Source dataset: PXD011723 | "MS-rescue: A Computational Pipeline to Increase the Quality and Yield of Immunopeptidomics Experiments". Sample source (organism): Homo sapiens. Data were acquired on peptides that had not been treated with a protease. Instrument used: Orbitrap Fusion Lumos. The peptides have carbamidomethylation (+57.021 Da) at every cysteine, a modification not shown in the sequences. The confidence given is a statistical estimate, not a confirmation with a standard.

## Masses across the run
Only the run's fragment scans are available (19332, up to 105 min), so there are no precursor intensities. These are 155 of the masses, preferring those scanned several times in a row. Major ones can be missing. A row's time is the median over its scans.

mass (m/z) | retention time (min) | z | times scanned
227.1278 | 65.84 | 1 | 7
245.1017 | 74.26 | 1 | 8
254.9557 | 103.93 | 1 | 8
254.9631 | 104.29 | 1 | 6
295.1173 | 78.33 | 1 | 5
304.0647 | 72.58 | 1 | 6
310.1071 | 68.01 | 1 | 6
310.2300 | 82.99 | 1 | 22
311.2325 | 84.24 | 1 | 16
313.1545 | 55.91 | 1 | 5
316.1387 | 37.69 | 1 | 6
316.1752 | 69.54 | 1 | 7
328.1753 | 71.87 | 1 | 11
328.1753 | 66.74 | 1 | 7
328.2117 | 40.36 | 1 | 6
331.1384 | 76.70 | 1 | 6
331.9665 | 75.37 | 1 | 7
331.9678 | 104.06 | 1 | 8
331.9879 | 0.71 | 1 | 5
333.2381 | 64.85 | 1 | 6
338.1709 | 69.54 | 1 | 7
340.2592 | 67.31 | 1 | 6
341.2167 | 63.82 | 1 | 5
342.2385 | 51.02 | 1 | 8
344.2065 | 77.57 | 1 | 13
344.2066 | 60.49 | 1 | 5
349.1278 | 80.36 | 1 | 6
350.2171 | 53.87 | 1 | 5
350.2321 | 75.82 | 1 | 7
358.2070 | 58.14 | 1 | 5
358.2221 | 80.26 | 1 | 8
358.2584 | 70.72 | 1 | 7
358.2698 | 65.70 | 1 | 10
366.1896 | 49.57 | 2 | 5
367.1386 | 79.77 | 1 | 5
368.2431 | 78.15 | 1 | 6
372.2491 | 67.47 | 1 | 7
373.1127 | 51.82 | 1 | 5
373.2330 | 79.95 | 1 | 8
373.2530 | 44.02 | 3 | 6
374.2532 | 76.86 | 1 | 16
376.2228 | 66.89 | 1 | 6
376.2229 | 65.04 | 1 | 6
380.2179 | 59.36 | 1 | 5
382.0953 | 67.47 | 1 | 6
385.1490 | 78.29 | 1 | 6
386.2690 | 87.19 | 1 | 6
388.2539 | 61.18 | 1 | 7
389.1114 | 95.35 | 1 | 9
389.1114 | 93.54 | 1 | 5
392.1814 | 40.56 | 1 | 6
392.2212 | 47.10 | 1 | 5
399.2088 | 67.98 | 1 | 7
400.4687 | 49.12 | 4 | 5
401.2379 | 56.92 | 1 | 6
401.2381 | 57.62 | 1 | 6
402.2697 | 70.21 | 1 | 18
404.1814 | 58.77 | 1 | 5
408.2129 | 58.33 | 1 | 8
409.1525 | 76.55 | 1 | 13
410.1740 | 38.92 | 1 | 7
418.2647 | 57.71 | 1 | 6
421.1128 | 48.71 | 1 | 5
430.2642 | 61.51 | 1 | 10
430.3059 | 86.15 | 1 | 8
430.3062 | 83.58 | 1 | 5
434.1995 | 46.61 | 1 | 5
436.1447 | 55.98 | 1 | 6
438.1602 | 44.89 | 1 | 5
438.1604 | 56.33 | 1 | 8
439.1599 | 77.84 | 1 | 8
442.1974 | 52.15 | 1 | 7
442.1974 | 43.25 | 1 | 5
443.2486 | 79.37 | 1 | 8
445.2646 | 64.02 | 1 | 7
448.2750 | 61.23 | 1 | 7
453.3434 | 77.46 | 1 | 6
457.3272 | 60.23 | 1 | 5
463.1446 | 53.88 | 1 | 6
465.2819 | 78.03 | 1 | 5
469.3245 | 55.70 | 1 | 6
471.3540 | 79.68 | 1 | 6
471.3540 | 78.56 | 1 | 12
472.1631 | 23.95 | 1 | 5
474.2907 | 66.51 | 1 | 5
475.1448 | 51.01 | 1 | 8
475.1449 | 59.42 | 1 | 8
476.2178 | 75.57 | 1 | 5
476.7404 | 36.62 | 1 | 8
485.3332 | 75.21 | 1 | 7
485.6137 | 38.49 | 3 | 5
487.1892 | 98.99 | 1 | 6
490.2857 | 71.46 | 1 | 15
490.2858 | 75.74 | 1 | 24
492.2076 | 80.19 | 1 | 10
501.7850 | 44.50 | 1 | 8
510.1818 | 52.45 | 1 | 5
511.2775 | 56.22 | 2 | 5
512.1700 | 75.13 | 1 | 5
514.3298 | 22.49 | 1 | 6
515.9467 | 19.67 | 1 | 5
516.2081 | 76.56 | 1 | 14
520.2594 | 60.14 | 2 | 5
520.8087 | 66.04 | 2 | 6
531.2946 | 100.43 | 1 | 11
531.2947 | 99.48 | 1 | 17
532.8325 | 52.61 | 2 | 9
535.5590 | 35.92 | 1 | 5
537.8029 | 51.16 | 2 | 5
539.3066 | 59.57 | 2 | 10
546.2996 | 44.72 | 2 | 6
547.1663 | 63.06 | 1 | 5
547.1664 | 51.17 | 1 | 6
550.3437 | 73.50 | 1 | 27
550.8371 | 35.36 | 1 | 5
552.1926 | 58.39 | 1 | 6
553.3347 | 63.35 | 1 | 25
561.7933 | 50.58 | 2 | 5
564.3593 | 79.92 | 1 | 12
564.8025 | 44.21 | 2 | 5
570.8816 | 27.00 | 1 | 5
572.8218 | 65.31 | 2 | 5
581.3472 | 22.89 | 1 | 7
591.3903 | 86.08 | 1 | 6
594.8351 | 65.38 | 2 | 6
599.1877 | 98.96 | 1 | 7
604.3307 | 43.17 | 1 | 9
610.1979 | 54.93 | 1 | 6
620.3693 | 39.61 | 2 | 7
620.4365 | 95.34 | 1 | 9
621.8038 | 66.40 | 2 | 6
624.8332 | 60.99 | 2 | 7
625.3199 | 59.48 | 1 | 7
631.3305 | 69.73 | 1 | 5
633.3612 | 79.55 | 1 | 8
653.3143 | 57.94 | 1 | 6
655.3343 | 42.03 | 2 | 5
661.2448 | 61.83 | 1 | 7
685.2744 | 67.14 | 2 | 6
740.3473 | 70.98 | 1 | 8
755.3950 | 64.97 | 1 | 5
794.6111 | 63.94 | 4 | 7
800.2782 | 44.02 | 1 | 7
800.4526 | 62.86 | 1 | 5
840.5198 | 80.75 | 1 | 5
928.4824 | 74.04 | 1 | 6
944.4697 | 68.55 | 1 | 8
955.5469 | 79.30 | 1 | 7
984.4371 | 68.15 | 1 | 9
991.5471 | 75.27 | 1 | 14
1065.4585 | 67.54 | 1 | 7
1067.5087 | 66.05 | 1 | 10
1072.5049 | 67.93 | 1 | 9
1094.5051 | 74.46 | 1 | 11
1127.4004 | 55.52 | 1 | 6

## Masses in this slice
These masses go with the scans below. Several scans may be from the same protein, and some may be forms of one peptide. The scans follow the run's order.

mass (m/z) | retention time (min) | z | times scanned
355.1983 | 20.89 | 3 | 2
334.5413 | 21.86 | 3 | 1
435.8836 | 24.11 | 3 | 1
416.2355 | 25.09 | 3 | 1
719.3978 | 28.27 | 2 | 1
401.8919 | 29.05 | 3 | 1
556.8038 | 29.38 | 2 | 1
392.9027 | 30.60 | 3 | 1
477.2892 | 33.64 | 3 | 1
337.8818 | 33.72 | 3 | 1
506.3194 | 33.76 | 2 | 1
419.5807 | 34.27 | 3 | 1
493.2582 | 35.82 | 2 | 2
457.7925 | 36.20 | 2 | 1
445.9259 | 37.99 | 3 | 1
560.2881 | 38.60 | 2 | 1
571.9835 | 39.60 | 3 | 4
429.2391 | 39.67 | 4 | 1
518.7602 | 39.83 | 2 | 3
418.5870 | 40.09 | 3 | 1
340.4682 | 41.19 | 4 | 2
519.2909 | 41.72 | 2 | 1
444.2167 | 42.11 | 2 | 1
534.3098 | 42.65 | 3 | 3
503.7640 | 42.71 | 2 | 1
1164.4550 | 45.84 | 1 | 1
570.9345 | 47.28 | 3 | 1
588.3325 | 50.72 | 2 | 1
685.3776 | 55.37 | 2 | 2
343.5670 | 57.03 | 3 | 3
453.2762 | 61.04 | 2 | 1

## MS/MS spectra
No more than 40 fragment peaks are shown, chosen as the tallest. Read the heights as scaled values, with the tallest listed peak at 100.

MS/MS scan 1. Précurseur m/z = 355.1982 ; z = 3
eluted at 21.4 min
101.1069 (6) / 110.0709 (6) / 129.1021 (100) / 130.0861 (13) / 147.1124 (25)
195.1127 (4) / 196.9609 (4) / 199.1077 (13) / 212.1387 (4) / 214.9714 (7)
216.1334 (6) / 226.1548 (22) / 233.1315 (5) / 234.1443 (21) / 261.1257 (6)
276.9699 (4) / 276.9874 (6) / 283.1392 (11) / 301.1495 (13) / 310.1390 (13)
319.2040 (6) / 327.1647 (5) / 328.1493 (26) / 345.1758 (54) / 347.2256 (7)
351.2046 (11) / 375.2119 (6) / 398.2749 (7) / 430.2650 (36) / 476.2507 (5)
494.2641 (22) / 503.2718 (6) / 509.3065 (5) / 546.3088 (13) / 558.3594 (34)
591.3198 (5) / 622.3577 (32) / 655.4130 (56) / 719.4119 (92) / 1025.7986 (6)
Ion assignments:
y1 +K 147.1124
y2 +S 234.1443
y3 +L 347.2256
y4 +M[+15.9949] 494.2641
y5 +K 622.3577
y6 +P 719.4119
b3 +KTD 345.1758
y1-H2O 129.1021
y1-NH3 130.0861
y2-H2O 216.1334
y4-CH4SO 430.2650
y4-H2O 476.2507
y5-CH4SO 558.3594
y6-CH4SO 655.4130
y6-H2O 2+ 351.2046
b2-H2O 212.1387
b3-H2O 327.1647
b3-NH3 328.1493
a1 101.1069
internal PK 226.1548
internal M[+15.9949]L-CO 233.1315
internal M[+15.9949]L 261.1257
Top candidate: KTDPKM[+15.9949]LSK, probability 0.99

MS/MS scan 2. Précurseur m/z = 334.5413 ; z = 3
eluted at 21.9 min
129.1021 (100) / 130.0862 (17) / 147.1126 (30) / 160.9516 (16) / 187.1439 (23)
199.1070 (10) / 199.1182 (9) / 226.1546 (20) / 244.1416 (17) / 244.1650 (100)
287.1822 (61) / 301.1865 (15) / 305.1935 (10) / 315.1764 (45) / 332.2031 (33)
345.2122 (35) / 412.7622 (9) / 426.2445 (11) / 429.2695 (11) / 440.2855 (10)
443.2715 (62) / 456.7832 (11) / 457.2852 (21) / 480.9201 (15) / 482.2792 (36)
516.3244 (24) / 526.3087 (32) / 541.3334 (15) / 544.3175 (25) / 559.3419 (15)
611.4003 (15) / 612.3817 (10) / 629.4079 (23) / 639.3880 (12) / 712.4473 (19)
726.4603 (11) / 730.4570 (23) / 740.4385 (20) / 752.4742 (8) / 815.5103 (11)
Ion assignments:
y1 +K 147.1126
y2 +P 244.1650
y3 +T 345.2122
y5 +TL 559.3419
b2 +RS 244.1416
b3 +A 315.1764
b4 +K 443.2715
b5 +T 544.3175
y1-H2O 129.1021
y1-NH3 130.0862
y2-H2O 226.1546
y4-H2O 440.2855
y5-H2O 541.3334
b4-NH3 426.2445
b5-H2O 526.3087
b6-H2O 639.3880
b7-H2O 740.4385
a3 287.1822
a5 516.3244
internal TP 199.1070
internal AKT 301.1865
Top candidate: RSAKTLTPK, probability 0.99

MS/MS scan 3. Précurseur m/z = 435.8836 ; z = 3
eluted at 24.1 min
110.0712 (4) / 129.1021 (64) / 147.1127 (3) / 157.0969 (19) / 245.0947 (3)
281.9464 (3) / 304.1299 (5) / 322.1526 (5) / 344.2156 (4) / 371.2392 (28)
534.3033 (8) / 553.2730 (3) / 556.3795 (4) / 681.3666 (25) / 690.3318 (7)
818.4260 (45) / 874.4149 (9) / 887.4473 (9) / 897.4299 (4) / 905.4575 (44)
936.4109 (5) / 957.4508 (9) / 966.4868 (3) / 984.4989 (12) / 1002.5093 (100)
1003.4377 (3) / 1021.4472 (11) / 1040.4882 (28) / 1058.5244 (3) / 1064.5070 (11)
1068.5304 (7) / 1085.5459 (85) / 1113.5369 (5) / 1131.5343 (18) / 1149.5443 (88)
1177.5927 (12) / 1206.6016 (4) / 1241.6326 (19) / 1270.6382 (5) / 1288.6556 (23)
Ion assignments:
y1 +K 147.1127
y5 534.3033
y6 +F 681.3666
y7 +H 818.4260
y8 +S 905.4575
y9 +P 1002.5093
y10 +M[+15.9949] 1149.5443
b2 +GV 157.0969
b3 +M[+15.9949] 304.1299
y8-H2O 887.4473
y9-H2O 984.4989
y10-CH4SO 1085.5459
y10-H2O 1131.5343
a2 129.1021
internal M[+15.9949]P 245.0947
internal PSH 322.1526
Imm-H 110.0712
Top candidate: GVM[+15.9949]PSHFSRGSK, probability 0.99

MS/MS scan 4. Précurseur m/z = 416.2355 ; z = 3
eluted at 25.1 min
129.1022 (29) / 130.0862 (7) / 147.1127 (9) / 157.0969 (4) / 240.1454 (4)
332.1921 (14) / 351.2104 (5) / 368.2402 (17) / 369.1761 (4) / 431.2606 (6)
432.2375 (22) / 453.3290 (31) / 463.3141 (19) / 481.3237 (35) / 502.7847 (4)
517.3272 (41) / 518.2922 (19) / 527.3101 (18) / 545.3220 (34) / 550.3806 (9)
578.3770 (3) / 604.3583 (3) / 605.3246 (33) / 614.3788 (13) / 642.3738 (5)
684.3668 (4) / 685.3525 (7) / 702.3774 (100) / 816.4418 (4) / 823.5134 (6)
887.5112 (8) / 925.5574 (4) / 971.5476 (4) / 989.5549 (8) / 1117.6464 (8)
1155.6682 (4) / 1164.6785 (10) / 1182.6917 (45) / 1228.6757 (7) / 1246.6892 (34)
Ion assignments:
y1 +K 147.1127
y3 +GQ 332.1921
y4 +V 431.2606
y5 +S 518.2922
y6 +S 605.3246
y7 +P 702.3774
b3 +RM[+15.9949]K 432.2375
b4 +L 545.3220
b5 +P 642.3738
b7 +SS 816.4418
y1-H2O 129.1022
y1-NH3 130.0862
y7-H2O 684.3668
y7-NH3 685.3525
b2-CH4SO 240.1454
b3-CH4SO 368.2402
b4-CH4SO 481.3237
b4-H2O 527.3101
b5-CH4SO 578.3770
a4 517.3272
a5 614.3788
precursor 1246.6892
internal VG 157.0969
Top candidate: RM[+15.9949]KLPSSVGQK, probability 0.99

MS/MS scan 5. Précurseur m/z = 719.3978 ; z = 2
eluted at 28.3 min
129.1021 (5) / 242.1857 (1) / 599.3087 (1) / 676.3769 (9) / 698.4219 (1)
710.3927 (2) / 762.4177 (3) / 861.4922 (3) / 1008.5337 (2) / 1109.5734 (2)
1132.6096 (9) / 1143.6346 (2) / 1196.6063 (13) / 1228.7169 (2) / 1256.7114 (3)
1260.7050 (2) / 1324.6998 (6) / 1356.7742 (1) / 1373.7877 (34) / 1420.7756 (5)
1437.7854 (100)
Ion assignments:
y5 676.3769
y7 +GK 861.4922
y8 +M[+15.9949] 1008.5337
y9 +T 1109.5734
y10 +S 1196.6063
y11 +K 1324.6998
b2 +IK 242.1857
b7 762.4177
b10 +PQR 1143.6346
b11 +L 1256.7114
y10-CH4SO 1132.6096
y11-CH4SO 1260.7050
b7-CH4SO 698.4219
a11 1228.7169
precursor-H2O 2+ 710.3927
precursor 1437.7854
Top candidate: IKSTM[+15.9949]GKPQRLY, probability 0.99

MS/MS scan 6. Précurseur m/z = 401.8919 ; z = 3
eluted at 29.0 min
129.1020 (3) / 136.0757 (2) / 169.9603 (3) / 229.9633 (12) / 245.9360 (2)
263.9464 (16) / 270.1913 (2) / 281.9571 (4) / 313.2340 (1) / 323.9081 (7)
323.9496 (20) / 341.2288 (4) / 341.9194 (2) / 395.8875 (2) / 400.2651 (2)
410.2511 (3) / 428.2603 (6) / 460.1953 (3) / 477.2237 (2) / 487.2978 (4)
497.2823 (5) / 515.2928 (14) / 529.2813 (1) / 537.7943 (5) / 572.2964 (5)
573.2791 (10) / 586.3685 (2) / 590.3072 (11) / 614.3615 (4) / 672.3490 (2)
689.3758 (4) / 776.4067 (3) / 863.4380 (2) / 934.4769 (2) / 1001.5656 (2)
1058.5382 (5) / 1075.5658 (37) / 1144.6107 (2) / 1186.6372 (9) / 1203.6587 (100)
Ion assignments:
y7 689.3758
y8 +S 776.4067
y9 +S 863.4380
y10 +A 934.4769
b2 +RI 270.1913
b3 +A 341.2288
b4 +S 428.2603
b5 +S 515.2928
y7-NH3 672.3490
b4-H2O 410.2511
b5-H2O 497.2823
a3 313.2340
a4 400.2651
a5 487.2978
precursor-H2O 3+ 395.8875
precursor 1203.6587
Top candidate: RIASSQLTGLGT, probability 0.75

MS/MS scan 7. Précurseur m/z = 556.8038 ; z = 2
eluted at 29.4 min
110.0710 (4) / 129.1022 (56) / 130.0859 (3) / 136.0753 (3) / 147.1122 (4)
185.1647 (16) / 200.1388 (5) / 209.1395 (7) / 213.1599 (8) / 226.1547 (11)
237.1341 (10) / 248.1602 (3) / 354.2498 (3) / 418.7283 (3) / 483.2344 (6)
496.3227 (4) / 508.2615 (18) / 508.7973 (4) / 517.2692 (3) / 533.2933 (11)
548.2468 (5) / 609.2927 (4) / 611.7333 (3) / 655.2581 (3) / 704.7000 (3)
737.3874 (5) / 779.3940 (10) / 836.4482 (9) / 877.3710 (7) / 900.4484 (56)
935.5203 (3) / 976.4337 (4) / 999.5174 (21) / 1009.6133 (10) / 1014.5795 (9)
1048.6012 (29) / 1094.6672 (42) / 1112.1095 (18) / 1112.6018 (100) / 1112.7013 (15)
Ion assignments:
y1 +K 147.1122
y2 +T 248.1602
y5 +DM[+15.9949]V 609.2927
y6 +K 737.3874
y7 +Y 900.4484
y8 +V 999.5174
b2 +IV 213.1599
y1-H2O 129.1022
y1-NH3 130.0859
y7-CH4SO 836.4482
y8-CH4SO 935.5203
a2 185.1647
precursor 1112.6018
Imm-Y 136.0753
Top candidate: IVYKDM[+15.9949]VTK, probability 0.99

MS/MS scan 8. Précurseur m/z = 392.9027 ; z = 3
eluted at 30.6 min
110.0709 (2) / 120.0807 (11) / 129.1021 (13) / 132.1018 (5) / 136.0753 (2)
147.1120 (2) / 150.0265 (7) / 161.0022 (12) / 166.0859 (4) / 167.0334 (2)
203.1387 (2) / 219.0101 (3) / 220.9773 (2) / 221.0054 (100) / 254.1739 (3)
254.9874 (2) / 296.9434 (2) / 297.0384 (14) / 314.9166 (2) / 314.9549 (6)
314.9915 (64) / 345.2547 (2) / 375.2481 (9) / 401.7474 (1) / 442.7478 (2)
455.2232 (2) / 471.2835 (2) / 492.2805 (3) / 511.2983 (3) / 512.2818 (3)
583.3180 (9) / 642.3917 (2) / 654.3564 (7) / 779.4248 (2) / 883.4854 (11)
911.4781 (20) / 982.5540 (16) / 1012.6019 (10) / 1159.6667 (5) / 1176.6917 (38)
Ion assignments: no ion series assigned
Top candidate: none found

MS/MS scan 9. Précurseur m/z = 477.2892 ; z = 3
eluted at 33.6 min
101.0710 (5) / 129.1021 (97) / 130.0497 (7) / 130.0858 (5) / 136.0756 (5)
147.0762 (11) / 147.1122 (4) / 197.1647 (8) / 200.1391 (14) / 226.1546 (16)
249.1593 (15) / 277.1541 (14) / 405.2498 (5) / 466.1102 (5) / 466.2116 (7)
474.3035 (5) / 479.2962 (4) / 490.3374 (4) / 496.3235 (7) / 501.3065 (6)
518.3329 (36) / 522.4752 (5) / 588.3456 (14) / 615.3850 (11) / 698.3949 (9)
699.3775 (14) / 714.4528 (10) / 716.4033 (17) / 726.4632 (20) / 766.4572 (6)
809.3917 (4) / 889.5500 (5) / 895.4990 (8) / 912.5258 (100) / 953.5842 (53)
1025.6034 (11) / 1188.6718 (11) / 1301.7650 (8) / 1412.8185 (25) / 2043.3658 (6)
Ion assignments:
y1 +Q 147.0762
y4 +KAK 474.3035
y5 +N 588.3456
y6 +Q 716.4033
y8 +PV 912.5258
y9 +L 1025.6034
y10 +Y 1188.6718
y11 +L 1301.7650
b3 +KLY 405.2498
b4 +L 518.3329
b5 +P 615.3850
b6 +V 714.4528
y1-NH3 130.0497
y6-NH3 699.3775
y8-NH3 895.4990
b4-NH3 501.3065
a4 490.3374
internal KA 200.1391
internal LY-CO 249.1593
internal LY 277.1541
Imm-Q 101.0710
Imm-Y 136.0756
Top candidate: KLYLPVQNKAKQ, probability 0.99

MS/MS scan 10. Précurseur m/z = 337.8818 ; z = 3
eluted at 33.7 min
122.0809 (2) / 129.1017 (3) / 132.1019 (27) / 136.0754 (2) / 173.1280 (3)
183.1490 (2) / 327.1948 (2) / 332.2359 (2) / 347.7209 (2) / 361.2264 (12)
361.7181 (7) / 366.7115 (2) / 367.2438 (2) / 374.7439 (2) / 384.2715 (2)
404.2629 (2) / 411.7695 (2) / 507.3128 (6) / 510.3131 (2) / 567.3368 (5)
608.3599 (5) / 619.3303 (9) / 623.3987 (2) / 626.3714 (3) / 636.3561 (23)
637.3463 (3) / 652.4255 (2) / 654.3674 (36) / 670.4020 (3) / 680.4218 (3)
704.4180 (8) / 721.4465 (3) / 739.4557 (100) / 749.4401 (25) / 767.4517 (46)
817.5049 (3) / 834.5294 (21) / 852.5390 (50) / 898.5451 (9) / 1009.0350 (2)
Ion assignments:
y1 +L 132.1019
y8 898.5451
b3 +LPR 367.2438
b5 +KQ 623.3987
b6 +G 680.4218
b7 +S 767.4517
b7-H2O 749.4401
a2 183.1490
a6 652.4255
a7 739.4557
internal PRKQ 510.3131
internal PRKQG 567.3368
internal PRKQGS 654.3674
Top candidate: LPRKQGSIL, probability 0.99

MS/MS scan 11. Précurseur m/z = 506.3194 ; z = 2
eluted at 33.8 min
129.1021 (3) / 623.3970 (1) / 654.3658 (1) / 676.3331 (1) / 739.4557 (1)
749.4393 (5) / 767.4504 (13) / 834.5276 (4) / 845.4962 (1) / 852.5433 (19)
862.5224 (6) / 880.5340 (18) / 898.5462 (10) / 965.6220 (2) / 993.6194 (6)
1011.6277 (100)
Same neutral mass as scan 10, in a different charge state and at about the same time. The peaks in common include scan 10's b5, b7 and y8.
Ion assignments:
y8 898.5462
b5 623.3970
b7 +GS 767.4504
b8 +I 880.5340
b7-H2O 749.4393
b8-H2O 862.5224
a7 739.4557
a8 852.5433
precursor 1011.6277
internal PRKQGS 654.3658
Top candidate: LPRKQGSIL, probability 0.99

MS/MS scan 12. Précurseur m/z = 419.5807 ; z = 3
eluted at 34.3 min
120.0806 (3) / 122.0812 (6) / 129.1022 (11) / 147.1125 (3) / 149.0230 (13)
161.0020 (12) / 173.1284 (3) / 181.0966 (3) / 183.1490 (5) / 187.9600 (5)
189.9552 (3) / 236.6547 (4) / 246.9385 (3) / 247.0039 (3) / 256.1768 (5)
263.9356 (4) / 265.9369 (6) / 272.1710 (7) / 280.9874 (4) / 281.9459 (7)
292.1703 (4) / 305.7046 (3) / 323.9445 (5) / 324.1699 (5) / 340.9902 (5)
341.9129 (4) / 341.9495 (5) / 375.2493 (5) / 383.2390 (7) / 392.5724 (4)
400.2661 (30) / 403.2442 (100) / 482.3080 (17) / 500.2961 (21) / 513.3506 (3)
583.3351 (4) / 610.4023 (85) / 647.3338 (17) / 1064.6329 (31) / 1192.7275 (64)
Ion assignments:
y1 +K 147.1125
y3 +PR 400.2661
y4 +L 513.3506
y5 +P 610.4023
y5 2+ 305.7046
b2 +RV 256.1768
b3 +F 403.2442
b4 +P 500.2961
b5 +M[+15.9949] 647.3338
b5 2+ 324.1699
y1-H2O 129.1022
y3-NH3 383.2390
b2-NH3 2+ 120.0806
b5-CH4SO 583.3351
a3 375.2493
Top candidate: RVFPM[+15.9949]PLPRK, probability 0.99

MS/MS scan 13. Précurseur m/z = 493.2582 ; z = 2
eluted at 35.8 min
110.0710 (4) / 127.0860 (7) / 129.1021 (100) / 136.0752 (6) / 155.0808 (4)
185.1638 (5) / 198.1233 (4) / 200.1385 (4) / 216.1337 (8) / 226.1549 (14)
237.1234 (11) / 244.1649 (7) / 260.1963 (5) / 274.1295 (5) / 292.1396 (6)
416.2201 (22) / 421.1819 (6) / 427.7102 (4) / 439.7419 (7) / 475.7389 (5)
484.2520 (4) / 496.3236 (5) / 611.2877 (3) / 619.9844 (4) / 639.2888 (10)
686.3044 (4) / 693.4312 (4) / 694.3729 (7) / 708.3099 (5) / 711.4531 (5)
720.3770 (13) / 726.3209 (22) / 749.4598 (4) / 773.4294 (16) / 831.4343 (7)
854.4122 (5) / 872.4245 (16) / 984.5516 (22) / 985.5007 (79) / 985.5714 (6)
Ion assignments:
y2 +KL 260.1963
y6 694.3729
y7 +H 831.4343
y7 2+ 416.2201
b2 +GP 155.0808
b3 +H 292.1396
b4 +E 421.1819
b6 +AF 639.2888
b7 +S 726.3209
b8 +K 854.4122
b8 2+ 427.7102
b3-H2O 274.1295
b7-H2O 708.3099
a2 127.0860
a6 611.2877
precursor-H2O 2+ 484.2520
precursor 985.5007
Imm-H 110.0710
Top candidate: GPHEAFSKL, probability 0.99

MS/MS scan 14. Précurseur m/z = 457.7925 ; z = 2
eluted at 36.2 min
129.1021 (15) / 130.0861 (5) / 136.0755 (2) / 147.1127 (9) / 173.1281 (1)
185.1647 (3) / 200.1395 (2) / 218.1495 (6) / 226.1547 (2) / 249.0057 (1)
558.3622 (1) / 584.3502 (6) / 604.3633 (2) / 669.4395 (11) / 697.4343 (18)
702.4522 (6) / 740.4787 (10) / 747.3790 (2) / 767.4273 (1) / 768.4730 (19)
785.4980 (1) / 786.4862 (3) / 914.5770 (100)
Ion assignments:
y1 +K 147.1127
y2 +A 218.1495
y6 558.3622
b6 584.3502
b7 +L 697.4343
b8 +A 768.4730
y1-H2O 129.1021
y1-NH3 130.0861
y2-H2O 200.1395
a2 173.1281
a7 669.4395
a8 740.4787
precursor 914.5770
Top candidate: SLRGIGLAK, probability 0.95

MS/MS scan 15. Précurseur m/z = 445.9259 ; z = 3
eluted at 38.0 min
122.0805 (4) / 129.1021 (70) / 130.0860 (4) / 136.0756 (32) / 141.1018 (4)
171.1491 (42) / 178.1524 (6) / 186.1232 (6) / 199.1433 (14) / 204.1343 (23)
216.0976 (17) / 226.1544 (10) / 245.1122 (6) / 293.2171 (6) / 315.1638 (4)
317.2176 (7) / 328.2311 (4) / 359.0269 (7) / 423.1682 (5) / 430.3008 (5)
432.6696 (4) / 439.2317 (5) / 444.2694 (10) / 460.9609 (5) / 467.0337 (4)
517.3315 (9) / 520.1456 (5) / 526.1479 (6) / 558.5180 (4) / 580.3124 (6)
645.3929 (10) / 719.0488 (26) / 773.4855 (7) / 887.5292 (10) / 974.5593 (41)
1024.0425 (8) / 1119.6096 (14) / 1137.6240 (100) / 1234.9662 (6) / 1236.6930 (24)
Ion assignments:
y2 +GK 204.1343
y3 +L 317.2176
y4 +L 430.3008
y5 +S 517.3315
y6 +Q 645.3929
y7 +K 773.4855
y8 +N 887.5292
y8 2+ 444.2694
y9 +S 974.5593
y10 +Y 1137.6240
y11 +V 1236.6930
b2 +VV 199.1433
y1-H2O 129.1021
y1-NH3 130.0860
y2-H2O 186.1232
y10-H2O 1119.6096
a2 171.1491
internal QS 216.0976
Imm-Y 136.0756
Top candidate: VVYSNKQSLLGK, probability 0.99

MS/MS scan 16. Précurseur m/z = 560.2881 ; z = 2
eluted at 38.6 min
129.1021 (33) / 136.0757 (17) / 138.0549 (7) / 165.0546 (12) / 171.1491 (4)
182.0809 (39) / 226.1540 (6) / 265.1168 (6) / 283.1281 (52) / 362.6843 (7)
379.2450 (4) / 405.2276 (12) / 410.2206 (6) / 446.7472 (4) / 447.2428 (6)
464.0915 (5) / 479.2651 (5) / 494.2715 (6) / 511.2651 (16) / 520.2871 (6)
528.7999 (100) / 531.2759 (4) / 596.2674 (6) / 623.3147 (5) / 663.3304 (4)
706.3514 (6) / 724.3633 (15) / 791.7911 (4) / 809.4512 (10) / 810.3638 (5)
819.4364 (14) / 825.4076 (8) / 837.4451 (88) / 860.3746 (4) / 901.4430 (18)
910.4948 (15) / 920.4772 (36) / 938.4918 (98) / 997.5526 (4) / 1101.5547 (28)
Ion assignments:
y1 +Y 182.0809
y2 +T 283.1281
b3 +KLH 379.2450
b4 +D 494.2715
b5 +E 623.3147
b6 +T 724.3633
b6 2+ 362.6843
b7 +L 837.4451
b8 +T 938.4918
y2-H2O 265.1168
y7-H2O 860.3746
b6-H2O 706.3514
b7-H2O 819.4364
b7-H2O 2+ 410.2206
b8-H2O 920.4772
a7 809.4512
a8 910.4948
Imm-Y 136.0757
Top candidate: KLHDETLTY, probability 0.99

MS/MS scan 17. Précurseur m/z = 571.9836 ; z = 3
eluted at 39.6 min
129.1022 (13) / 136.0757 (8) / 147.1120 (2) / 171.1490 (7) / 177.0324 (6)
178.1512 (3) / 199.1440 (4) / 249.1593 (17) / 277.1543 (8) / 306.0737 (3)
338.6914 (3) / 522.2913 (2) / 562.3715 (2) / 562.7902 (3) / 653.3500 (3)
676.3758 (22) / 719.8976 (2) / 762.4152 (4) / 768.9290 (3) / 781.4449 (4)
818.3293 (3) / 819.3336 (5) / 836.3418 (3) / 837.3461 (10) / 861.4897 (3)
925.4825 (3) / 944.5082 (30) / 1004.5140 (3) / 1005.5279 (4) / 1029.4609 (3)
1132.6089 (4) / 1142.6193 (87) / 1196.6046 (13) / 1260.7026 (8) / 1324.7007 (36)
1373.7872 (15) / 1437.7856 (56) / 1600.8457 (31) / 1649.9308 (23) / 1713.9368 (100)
Against scan 5, this peptide measures about 276.15 Da heavier. Shared peaks include scan 5's y5, y7, y10 and y11.
Ion assignments:
y5 676.3758
y5 2+ 338.6914
y7 +GK 861.4897
y10 +STM[+15.9949] 1196.6046
y11 +K 1324.7007
y12 +I 1437.7856
y13 +Y 1600.8457
b2 +LY 277.1543
y10-CH4SO 1132.6089
y11-CH4SO 1260.7026
y12-CH4SO 1373.7872
a2 249.1593
precursor 1713.9368
Imm-Y 136.0757
Top candidate: LYIKSTM[+15.9949]GKPQRLY, probability 0.90

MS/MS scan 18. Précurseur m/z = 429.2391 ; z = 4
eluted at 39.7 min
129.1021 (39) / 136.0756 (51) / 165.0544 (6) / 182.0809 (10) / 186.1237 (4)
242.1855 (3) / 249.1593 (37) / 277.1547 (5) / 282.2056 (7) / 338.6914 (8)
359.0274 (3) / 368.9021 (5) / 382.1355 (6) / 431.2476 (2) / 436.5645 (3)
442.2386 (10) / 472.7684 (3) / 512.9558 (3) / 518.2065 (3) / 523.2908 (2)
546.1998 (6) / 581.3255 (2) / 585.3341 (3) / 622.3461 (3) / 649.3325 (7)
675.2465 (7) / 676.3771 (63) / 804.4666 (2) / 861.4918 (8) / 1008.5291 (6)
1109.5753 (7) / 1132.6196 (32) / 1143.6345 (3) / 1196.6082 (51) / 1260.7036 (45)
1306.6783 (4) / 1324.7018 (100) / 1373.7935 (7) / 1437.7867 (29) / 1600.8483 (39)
Same neutral mass as scan 17, at another charge and at about the same time. The peaks in common include scan 17's b2, y5, y5 2+, y7, y10, y11, y12 and y13.
Ion assignments:
y1 +Y 182.0809
y5 676.3771
y5 2+ 338.6914
y6 +K 804.4666
y7 +G 861.4918
y7 2+ 431.2476
y8 +M[+15.9949] 1008.5291
y9 +T 1109.5753
y10 +S 1196.6082
y11 +K 1324.7018
y11 3+ 442.2386
y12 +I 1437.7867
y13 +Y 1600.8483
b2 +LY 277.1547
y11-CH4SO 1260.7036
y12-CH4SO 1373.7935
a2 249.1593
internal GK 186.1237
internal IK 242.1855
Imm-Y 136.0756
Top candidate: LYIKSTM[+15.9949]GKPQRLY, probability 0.99

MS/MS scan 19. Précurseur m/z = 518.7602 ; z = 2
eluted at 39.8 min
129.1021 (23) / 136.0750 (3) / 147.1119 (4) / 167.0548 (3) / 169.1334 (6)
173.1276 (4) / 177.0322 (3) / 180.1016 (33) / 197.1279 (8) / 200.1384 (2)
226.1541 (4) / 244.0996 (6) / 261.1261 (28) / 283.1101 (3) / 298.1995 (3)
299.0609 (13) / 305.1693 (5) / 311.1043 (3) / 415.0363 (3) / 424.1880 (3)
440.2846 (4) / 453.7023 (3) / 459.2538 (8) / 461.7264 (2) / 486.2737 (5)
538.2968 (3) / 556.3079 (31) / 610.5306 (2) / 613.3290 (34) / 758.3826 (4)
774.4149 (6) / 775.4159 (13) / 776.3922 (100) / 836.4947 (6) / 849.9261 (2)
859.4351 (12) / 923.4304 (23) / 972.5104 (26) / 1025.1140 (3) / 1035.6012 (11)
Ion assignments:
y1 +K 147.1119
y5 459.2538
y6 +P 556.3079
y7 +G 613.3290
y8 +Y 776.3922
y9 +M[+15.9949] 923.4304
b2 +LM[+15.9949] 261.1261
b3 +Y 424.1880
y1-H2O 129.1021
y6-H2O 538.2968
y8-H2O 758.3826
y9-NH3 2+ 453.7023
b2-CH4SO 197.1279
internal M[+15.9949]Y-CO 283.1101
internal M[+15.9949]Y 311.1043
Imm-Y 136.0750
Top candidate: LM[+15.9949]YGPPGTGK, probability 0.99

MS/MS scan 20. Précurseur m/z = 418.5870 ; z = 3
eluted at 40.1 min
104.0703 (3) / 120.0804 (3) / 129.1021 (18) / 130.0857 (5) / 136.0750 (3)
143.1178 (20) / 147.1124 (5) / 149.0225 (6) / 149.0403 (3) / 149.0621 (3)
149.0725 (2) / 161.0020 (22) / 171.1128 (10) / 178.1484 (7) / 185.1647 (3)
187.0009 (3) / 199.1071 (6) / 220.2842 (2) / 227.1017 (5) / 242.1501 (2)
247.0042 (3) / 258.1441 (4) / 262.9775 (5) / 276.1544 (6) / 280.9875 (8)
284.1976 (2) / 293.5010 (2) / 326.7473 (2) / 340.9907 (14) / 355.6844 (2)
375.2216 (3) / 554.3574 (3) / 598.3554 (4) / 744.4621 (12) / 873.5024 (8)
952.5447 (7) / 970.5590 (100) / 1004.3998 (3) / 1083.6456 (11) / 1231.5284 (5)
Ion assignments:
y1 +K 147.1124
y2 +E 276.1544
y3 +V 375.2216
y6 +KQL 744.4621
y7 +E 873.5024
y8 +P 970.5590
y9 +I 1083.6456
b2 +AV 171.1128
b3 +I 284.1976
y1-H2O 129.1021
y1-NH3 130.0857
y2-H2O 258.1441
y5-H2O 598.3554
y8-H2O 952.5447
a2 143.1178
internal PE-CO 199.1071
internal PE 227.1017
internal QL 242.1501
Top candidate: AVIPEKQLVEK, probability 0.99

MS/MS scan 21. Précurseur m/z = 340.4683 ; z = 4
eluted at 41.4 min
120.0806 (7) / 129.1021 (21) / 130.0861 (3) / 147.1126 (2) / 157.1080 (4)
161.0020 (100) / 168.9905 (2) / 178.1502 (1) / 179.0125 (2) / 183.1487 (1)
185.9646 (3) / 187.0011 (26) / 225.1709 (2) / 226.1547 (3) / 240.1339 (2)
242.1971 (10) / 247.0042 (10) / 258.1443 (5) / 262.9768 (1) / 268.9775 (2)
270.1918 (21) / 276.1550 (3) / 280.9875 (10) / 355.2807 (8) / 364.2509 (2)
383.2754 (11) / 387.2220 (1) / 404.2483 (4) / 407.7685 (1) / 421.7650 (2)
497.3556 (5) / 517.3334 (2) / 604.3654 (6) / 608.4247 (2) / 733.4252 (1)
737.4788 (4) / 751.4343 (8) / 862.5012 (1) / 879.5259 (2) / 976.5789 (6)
Ion assignments:
y1 +K 147.1126
y2 +E 276.1550
y3 +K 404.2483
y4 +L 517.3334
y5 +S 604.3654
y6 +F 751.4343
y7 +K 879.5259
y8 +P 976.5789
b2 +RL 270.1918
b3 +L 383.2754
b5 +PK 608.4247
b7 2+ +FS 421.7650
y1-H2O 129.1021
y1-NH3 130.0861
y2-H2O 258.1443
y3-NH3 387.2220
y6-H2O 733.4252
y7-NH3 862.5012
b6-H2O 737.4788
a2 242.1971
a3 355.2807
Imm-F 120.0806
Top candidate: RLLPKFSLKEK, probability 0.99

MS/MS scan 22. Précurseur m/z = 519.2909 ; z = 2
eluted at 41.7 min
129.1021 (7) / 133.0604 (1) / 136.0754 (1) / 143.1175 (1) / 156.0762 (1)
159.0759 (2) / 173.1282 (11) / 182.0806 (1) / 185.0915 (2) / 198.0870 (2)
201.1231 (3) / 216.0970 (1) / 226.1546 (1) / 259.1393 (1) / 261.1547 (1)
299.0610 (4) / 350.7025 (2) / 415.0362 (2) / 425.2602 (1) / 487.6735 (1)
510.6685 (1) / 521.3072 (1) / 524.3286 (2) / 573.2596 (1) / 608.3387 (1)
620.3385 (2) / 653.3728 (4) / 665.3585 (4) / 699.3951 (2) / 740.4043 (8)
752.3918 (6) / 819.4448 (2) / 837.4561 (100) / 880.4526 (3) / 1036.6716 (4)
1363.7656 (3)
Ion assignments:
y1 +H 156.0762
y3 +LR 425.2602
y4 +V 524.3286
y5 +E 653.3728
y6 +S 740.4043
y7 +P 837.4561
b2 +SL 201.1231
y7-H2O 819.4448
a2 173.1282
internal PS 185.0915
Top candidate: SLPSEVLRH, probability 0.99

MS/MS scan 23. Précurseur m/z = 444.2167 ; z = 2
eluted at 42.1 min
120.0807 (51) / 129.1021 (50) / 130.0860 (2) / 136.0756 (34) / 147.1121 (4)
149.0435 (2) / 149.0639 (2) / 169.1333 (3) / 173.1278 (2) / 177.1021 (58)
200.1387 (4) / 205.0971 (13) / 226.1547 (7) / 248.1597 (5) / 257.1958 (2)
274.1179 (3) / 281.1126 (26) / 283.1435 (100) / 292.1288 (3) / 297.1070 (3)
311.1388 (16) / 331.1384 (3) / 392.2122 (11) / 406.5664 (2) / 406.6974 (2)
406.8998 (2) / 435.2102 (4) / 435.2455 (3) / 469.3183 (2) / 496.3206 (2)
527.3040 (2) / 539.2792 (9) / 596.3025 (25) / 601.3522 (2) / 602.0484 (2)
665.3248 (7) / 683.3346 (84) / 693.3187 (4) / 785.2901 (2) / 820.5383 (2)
Ion assignments:
y1 +K 147.1121
y2 +T 248.1597
y4 +GS 392.2122
y5 +F 539.2792
y6 +G 596.3025
y7 +S 683.3346
b2 +GF 205.0971
b3 +S 292.1288
y1-H2O 129.1021
y1-NH3 130.0860
y7-H2O 665.3248
y8-H2O 2+ 406.6974
b3-H2O 274.1179
b4-H2O 331.1384
a2 177.1021
precursor-H2O 2+ 435.2102
Imm-F 120.0807
Top candidate: GFSGFGSTK, probability 0.99

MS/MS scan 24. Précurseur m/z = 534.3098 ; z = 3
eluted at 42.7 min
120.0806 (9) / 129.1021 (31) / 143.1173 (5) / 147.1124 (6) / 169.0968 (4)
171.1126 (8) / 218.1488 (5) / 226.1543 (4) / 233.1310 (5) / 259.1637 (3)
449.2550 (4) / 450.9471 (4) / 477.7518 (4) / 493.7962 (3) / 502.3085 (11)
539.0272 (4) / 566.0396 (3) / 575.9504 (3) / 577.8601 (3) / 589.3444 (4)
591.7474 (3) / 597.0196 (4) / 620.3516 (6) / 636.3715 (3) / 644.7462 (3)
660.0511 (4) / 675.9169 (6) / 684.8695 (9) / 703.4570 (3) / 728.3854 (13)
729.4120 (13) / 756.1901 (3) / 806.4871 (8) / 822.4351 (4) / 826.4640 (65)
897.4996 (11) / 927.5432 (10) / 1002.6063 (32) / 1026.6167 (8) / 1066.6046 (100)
Ion assignments: no ion series assigned
Top candidate: not identified

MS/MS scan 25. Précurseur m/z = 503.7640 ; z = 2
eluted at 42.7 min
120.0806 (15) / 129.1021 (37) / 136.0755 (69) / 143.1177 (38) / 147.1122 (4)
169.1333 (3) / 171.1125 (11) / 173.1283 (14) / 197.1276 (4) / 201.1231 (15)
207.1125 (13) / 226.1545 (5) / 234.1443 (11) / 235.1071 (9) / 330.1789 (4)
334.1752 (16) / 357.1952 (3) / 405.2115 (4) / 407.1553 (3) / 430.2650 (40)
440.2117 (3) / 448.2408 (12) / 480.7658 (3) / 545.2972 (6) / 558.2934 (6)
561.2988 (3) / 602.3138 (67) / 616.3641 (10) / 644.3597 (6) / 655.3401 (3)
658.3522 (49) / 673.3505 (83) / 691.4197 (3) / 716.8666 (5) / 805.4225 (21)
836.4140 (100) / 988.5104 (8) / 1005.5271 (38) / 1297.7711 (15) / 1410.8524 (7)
Ion assignments:
y1 +K 147.1122
y2 +S 234.1443
y4 +PV 430.2650
y5 +D 545.2972
y6 +G 602.3138
y7 +A 673.3505
y8 +Y 836.4140
b2 +GL 171.1125
b3 +Y 334.1752
b4 +A 405.2115
y1-H2O 129.1021
y7-H2O 655.3401
a2 143.1177
internal PV-CO 169.1333
internal PV 197.1276
internal YA-CO 207.1125
internal YA 235.1071
internal YAGD 407.1553
Imm-Y 136.0755
Top candidate: GLYAGDPVSK, probability 0.99

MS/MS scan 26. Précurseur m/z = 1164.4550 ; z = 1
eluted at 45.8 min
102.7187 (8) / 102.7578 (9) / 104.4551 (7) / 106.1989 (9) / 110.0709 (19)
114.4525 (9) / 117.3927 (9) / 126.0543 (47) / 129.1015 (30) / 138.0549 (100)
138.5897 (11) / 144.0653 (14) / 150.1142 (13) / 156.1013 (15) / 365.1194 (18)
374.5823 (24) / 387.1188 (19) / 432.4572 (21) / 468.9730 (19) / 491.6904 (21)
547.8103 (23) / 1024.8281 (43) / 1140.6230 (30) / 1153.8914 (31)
Ion assignments:
y3 +ECG 365.1194
Imm-H 110.0709
Top candidate: KPYHCNECG, probability 0.50

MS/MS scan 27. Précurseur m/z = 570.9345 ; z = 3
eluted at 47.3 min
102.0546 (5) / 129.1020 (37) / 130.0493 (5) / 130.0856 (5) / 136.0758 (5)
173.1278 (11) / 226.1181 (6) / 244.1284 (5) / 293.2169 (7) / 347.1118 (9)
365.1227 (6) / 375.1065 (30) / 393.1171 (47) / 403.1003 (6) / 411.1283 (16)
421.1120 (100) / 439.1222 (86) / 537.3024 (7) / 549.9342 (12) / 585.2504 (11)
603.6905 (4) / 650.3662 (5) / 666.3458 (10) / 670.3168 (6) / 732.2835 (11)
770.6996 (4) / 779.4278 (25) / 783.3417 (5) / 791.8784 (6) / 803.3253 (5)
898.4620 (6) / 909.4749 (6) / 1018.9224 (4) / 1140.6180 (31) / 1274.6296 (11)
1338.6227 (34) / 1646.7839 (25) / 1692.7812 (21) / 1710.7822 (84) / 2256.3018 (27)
Ion assignments:
y4 537.3024
y5 +E 666.3458
y6 +I 779.4278
y11 1338.6227
b1 +[+42.0106]-S 130.0493
b5 585.2504
b6 +M[+15.9949] 732.2835
b7 +A 803.3253
y1-H2O 129.1020
y1-NH3 130.0856
y2-H2O 244.1284
y11-CH4SO 1274.6296
a1 102.0546
precursor 1710.7822
Top candidate: [+42.0106]-SDKPDM[+15.9949]AEIEKFDK, probability 0.99

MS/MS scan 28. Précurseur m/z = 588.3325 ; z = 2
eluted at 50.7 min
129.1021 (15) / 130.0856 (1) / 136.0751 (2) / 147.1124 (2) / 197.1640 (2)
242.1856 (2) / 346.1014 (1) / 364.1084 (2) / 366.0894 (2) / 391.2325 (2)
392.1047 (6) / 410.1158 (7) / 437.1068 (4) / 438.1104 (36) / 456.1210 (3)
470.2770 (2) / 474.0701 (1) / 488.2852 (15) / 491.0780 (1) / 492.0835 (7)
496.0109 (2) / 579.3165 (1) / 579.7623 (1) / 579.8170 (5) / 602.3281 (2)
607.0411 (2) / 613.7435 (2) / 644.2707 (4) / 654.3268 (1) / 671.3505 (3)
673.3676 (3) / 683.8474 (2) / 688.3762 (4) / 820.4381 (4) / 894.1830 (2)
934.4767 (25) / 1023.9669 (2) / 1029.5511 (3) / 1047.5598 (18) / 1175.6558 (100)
Ion assignments:
y1 +K 147.1124
y3 +PF 391.2325
y4 +P 488.2852
y5 +N 602.3281
y6 +A 673.3676
y7 +F 820.4381
y8 +N 934.4767
y9 +L 1047.5598
b2 +KL 242.1856
b6 688.3762
b9 +PPF 1029.5511
y1-H2O 129.1021
y1-NH3 130.0856
y4-H2O 470.2770
b6-NH3 671.3505
precursor-NH3 2+ 579.8170
precursor 1175.6558
Top candidate: KLNFANPPFK, probability 0.99

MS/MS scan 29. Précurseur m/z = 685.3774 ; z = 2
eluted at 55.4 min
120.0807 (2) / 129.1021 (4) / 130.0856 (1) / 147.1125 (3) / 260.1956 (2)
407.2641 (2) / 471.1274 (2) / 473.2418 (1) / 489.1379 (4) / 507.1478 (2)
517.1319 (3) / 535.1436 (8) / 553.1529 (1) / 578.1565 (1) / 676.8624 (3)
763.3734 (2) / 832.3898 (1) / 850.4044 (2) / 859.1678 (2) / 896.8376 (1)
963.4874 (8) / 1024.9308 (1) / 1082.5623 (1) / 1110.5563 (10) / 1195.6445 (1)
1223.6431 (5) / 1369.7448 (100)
Ion assignments:
y1 +K 147.1125
y2 +L 260.1956
y3 +F 407.2641
b6 763.3734
b7 +S 850.4044
b8 +I 963.4874
b9 +F 1110.5563
b10 +L 1223.6431
y1-H2O 129.1021
y1-NH3 130.0856
y10-H2O 1195.6445
b7-H2O 832.3898
b8-H2O 2+ 473.2418
a9 1082.5623
precursor-NH3 2+ 676.8624
precursor 1369.7448
Imm-F 120.0807
Top candidate: RLYTNDSIFLK, probability 0.98

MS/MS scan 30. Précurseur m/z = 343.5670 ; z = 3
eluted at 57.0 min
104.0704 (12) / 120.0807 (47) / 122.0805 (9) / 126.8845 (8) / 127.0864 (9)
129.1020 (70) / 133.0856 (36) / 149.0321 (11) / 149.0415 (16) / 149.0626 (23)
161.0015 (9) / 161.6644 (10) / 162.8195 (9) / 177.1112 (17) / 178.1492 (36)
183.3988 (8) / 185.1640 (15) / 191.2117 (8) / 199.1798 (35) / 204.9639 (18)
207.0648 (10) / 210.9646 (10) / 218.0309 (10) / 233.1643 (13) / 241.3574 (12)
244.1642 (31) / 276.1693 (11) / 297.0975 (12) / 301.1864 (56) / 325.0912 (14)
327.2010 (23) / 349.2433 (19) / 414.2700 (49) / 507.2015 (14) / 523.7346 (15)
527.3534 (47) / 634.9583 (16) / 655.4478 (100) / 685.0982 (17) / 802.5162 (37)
Ion assignments:
y2 +PK 244.1642
y3 +G 301.1864
y4 +I 414.2700
y5 +I 527.3534
y6 +K 655.4478
y7 +F 802.5162
y1-H2O 129.1020
a2 199.1798
internal FK 276.1693
Imm-F 120.0807
Top candidate: IIFKIIGPK, probability 0.99

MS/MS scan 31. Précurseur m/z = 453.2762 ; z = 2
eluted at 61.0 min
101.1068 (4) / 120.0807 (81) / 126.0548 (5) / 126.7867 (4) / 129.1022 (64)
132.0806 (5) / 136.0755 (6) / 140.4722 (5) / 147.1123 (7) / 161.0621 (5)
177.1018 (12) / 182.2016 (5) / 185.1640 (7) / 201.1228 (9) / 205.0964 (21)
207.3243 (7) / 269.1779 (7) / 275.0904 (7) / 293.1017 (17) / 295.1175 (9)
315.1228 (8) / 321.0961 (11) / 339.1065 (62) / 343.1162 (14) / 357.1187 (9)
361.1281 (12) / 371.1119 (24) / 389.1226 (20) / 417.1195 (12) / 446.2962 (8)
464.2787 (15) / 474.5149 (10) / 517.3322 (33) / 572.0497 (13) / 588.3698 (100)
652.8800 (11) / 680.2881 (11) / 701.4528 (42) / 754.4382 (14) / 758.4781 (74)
Ion assignments:
y1 +K 147.1123
y4 +SLV 446.2962
y5 +A 517.3322
y6 +A 588.3698
y7 +I 701.4528
y8 +G 758.4781
b2 +FG 205.0964
y1-H2O 129.1022
a2 177.1018
internal SL 201.1228
Imm-K 101.1068
Imm-F 120.0807
Top candidate: FGIAASLVK, probability 0.99

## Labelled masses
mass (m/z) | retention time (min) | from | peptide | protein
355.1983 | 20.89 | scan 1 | KTDPKM[+15.9949]LSK | ORC3
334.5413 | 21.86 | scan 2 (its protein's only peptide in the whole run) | RSAKTLTPK | GNPAT (rests on one peptide)
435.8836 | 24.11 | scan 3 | GVM[+15.9949]PSHFSRGSK | RPS19
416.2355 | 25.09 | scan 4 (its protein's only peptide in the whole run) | RM[+15.9949]KLPSSVGQK | DMAP1 (rests on one peptide)
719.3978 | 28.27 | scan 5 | IKSTM[+15.9949]GKPQRLY | RPL10A
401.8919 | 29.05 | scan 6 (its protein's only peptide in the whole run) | RIASSQLTGLGT (uncertain) | FAT4, if the peptide is right (rests on one peptide)
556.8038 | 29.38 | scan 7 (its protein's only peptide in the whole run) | IVYKDM[+15.9949]VTK | MCUR1 (rests on one peptide)
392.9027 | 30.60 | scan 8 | no label | -
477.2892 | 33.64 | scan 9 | KLYLPVQNKAKQ | CFAP20
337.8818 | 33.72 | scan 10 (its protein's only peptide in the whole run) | LPRKQGSIL | DHX36 (rests on one peptide)
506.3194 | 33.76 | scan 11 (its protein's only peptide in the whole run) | LPRKQGSIL | DHX36 (rests on one peptide)
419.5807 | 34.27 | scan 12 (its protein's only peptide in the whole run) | RVFPM[+15.9949]PLPRK | NCAPH (rests on one peptide)
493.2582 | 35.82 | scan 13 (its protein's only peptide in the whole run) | GPHEAFSKL | ZKSCAN2 (or a close relative) (rests on one peptide)
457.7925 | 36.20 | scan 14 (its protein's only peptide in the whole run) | SLRGIGLAK | EXO1 (rests on one peptide)
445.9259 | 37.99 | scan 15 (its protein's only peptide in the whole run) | VVYSNKQSLLGK | ELAPOR2 (rests on one peptide)
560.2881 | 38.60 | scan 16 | KLHDETLTY | UBP1 (or a close relative)
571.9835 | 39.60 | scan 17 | LYIKSTM[+15.9949]GKPQRLY | RPL10A
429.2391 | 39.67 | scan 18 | LYIKSTM[+15.9949]GKPQRLY | RPL10A
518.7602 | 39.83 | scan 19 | LM[+15.9949]YGPPGTGK | PSMC3 (or a close relative)
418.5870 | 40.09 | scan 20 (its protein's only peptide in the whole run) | AVIPEKQLVEK | ZNF292 (rests on one peptide)
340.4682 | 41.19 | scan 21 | RLLPKFSLKEK | NCAPD3
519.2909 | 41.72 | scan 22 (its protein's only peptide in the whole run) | SLPSEVLRH | FBH1 (rests on one peptide)
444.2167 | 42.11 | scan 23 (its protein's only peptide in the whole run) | GFSGFGSTK | ZMAT2 (rests on one peptide)
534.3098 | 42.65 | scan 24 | no label | -
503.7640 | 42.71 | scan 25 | GLYAGDPVSK | RPUSD1
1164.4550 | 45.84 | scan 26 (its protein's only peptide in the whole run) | KPYHCNECG (only a guess) | ZNF436, if the peptide is right (rests on one peptide)
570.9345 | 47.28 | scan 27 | [+42.0106]-SDKPDM[+15.9949]AEIEKFDK | TMSB4X
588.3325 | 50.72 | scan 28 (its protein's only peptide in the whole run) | KLNFANPPFK | MAP2K4 (rests on one peptide)
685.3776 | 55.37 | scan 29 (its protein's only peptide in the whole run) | RLYTNDSIFLK | LYSMD1 (rests on one peptide)
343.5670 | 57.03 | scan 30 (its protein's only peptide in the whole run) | IIFKIIGPK | DOP1A (rests on one peptide)
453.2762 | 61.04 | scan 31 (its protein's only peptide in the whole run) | FGIAASLVK | NDUFA11 (rests on one peptide)

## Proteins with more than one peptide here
- Scans 5, 17 and 18: 2 peptides of Large ribosomal subunit protein uL1 (RPL10A, P62906). These scans cover residues 204-217 of its 217 residues.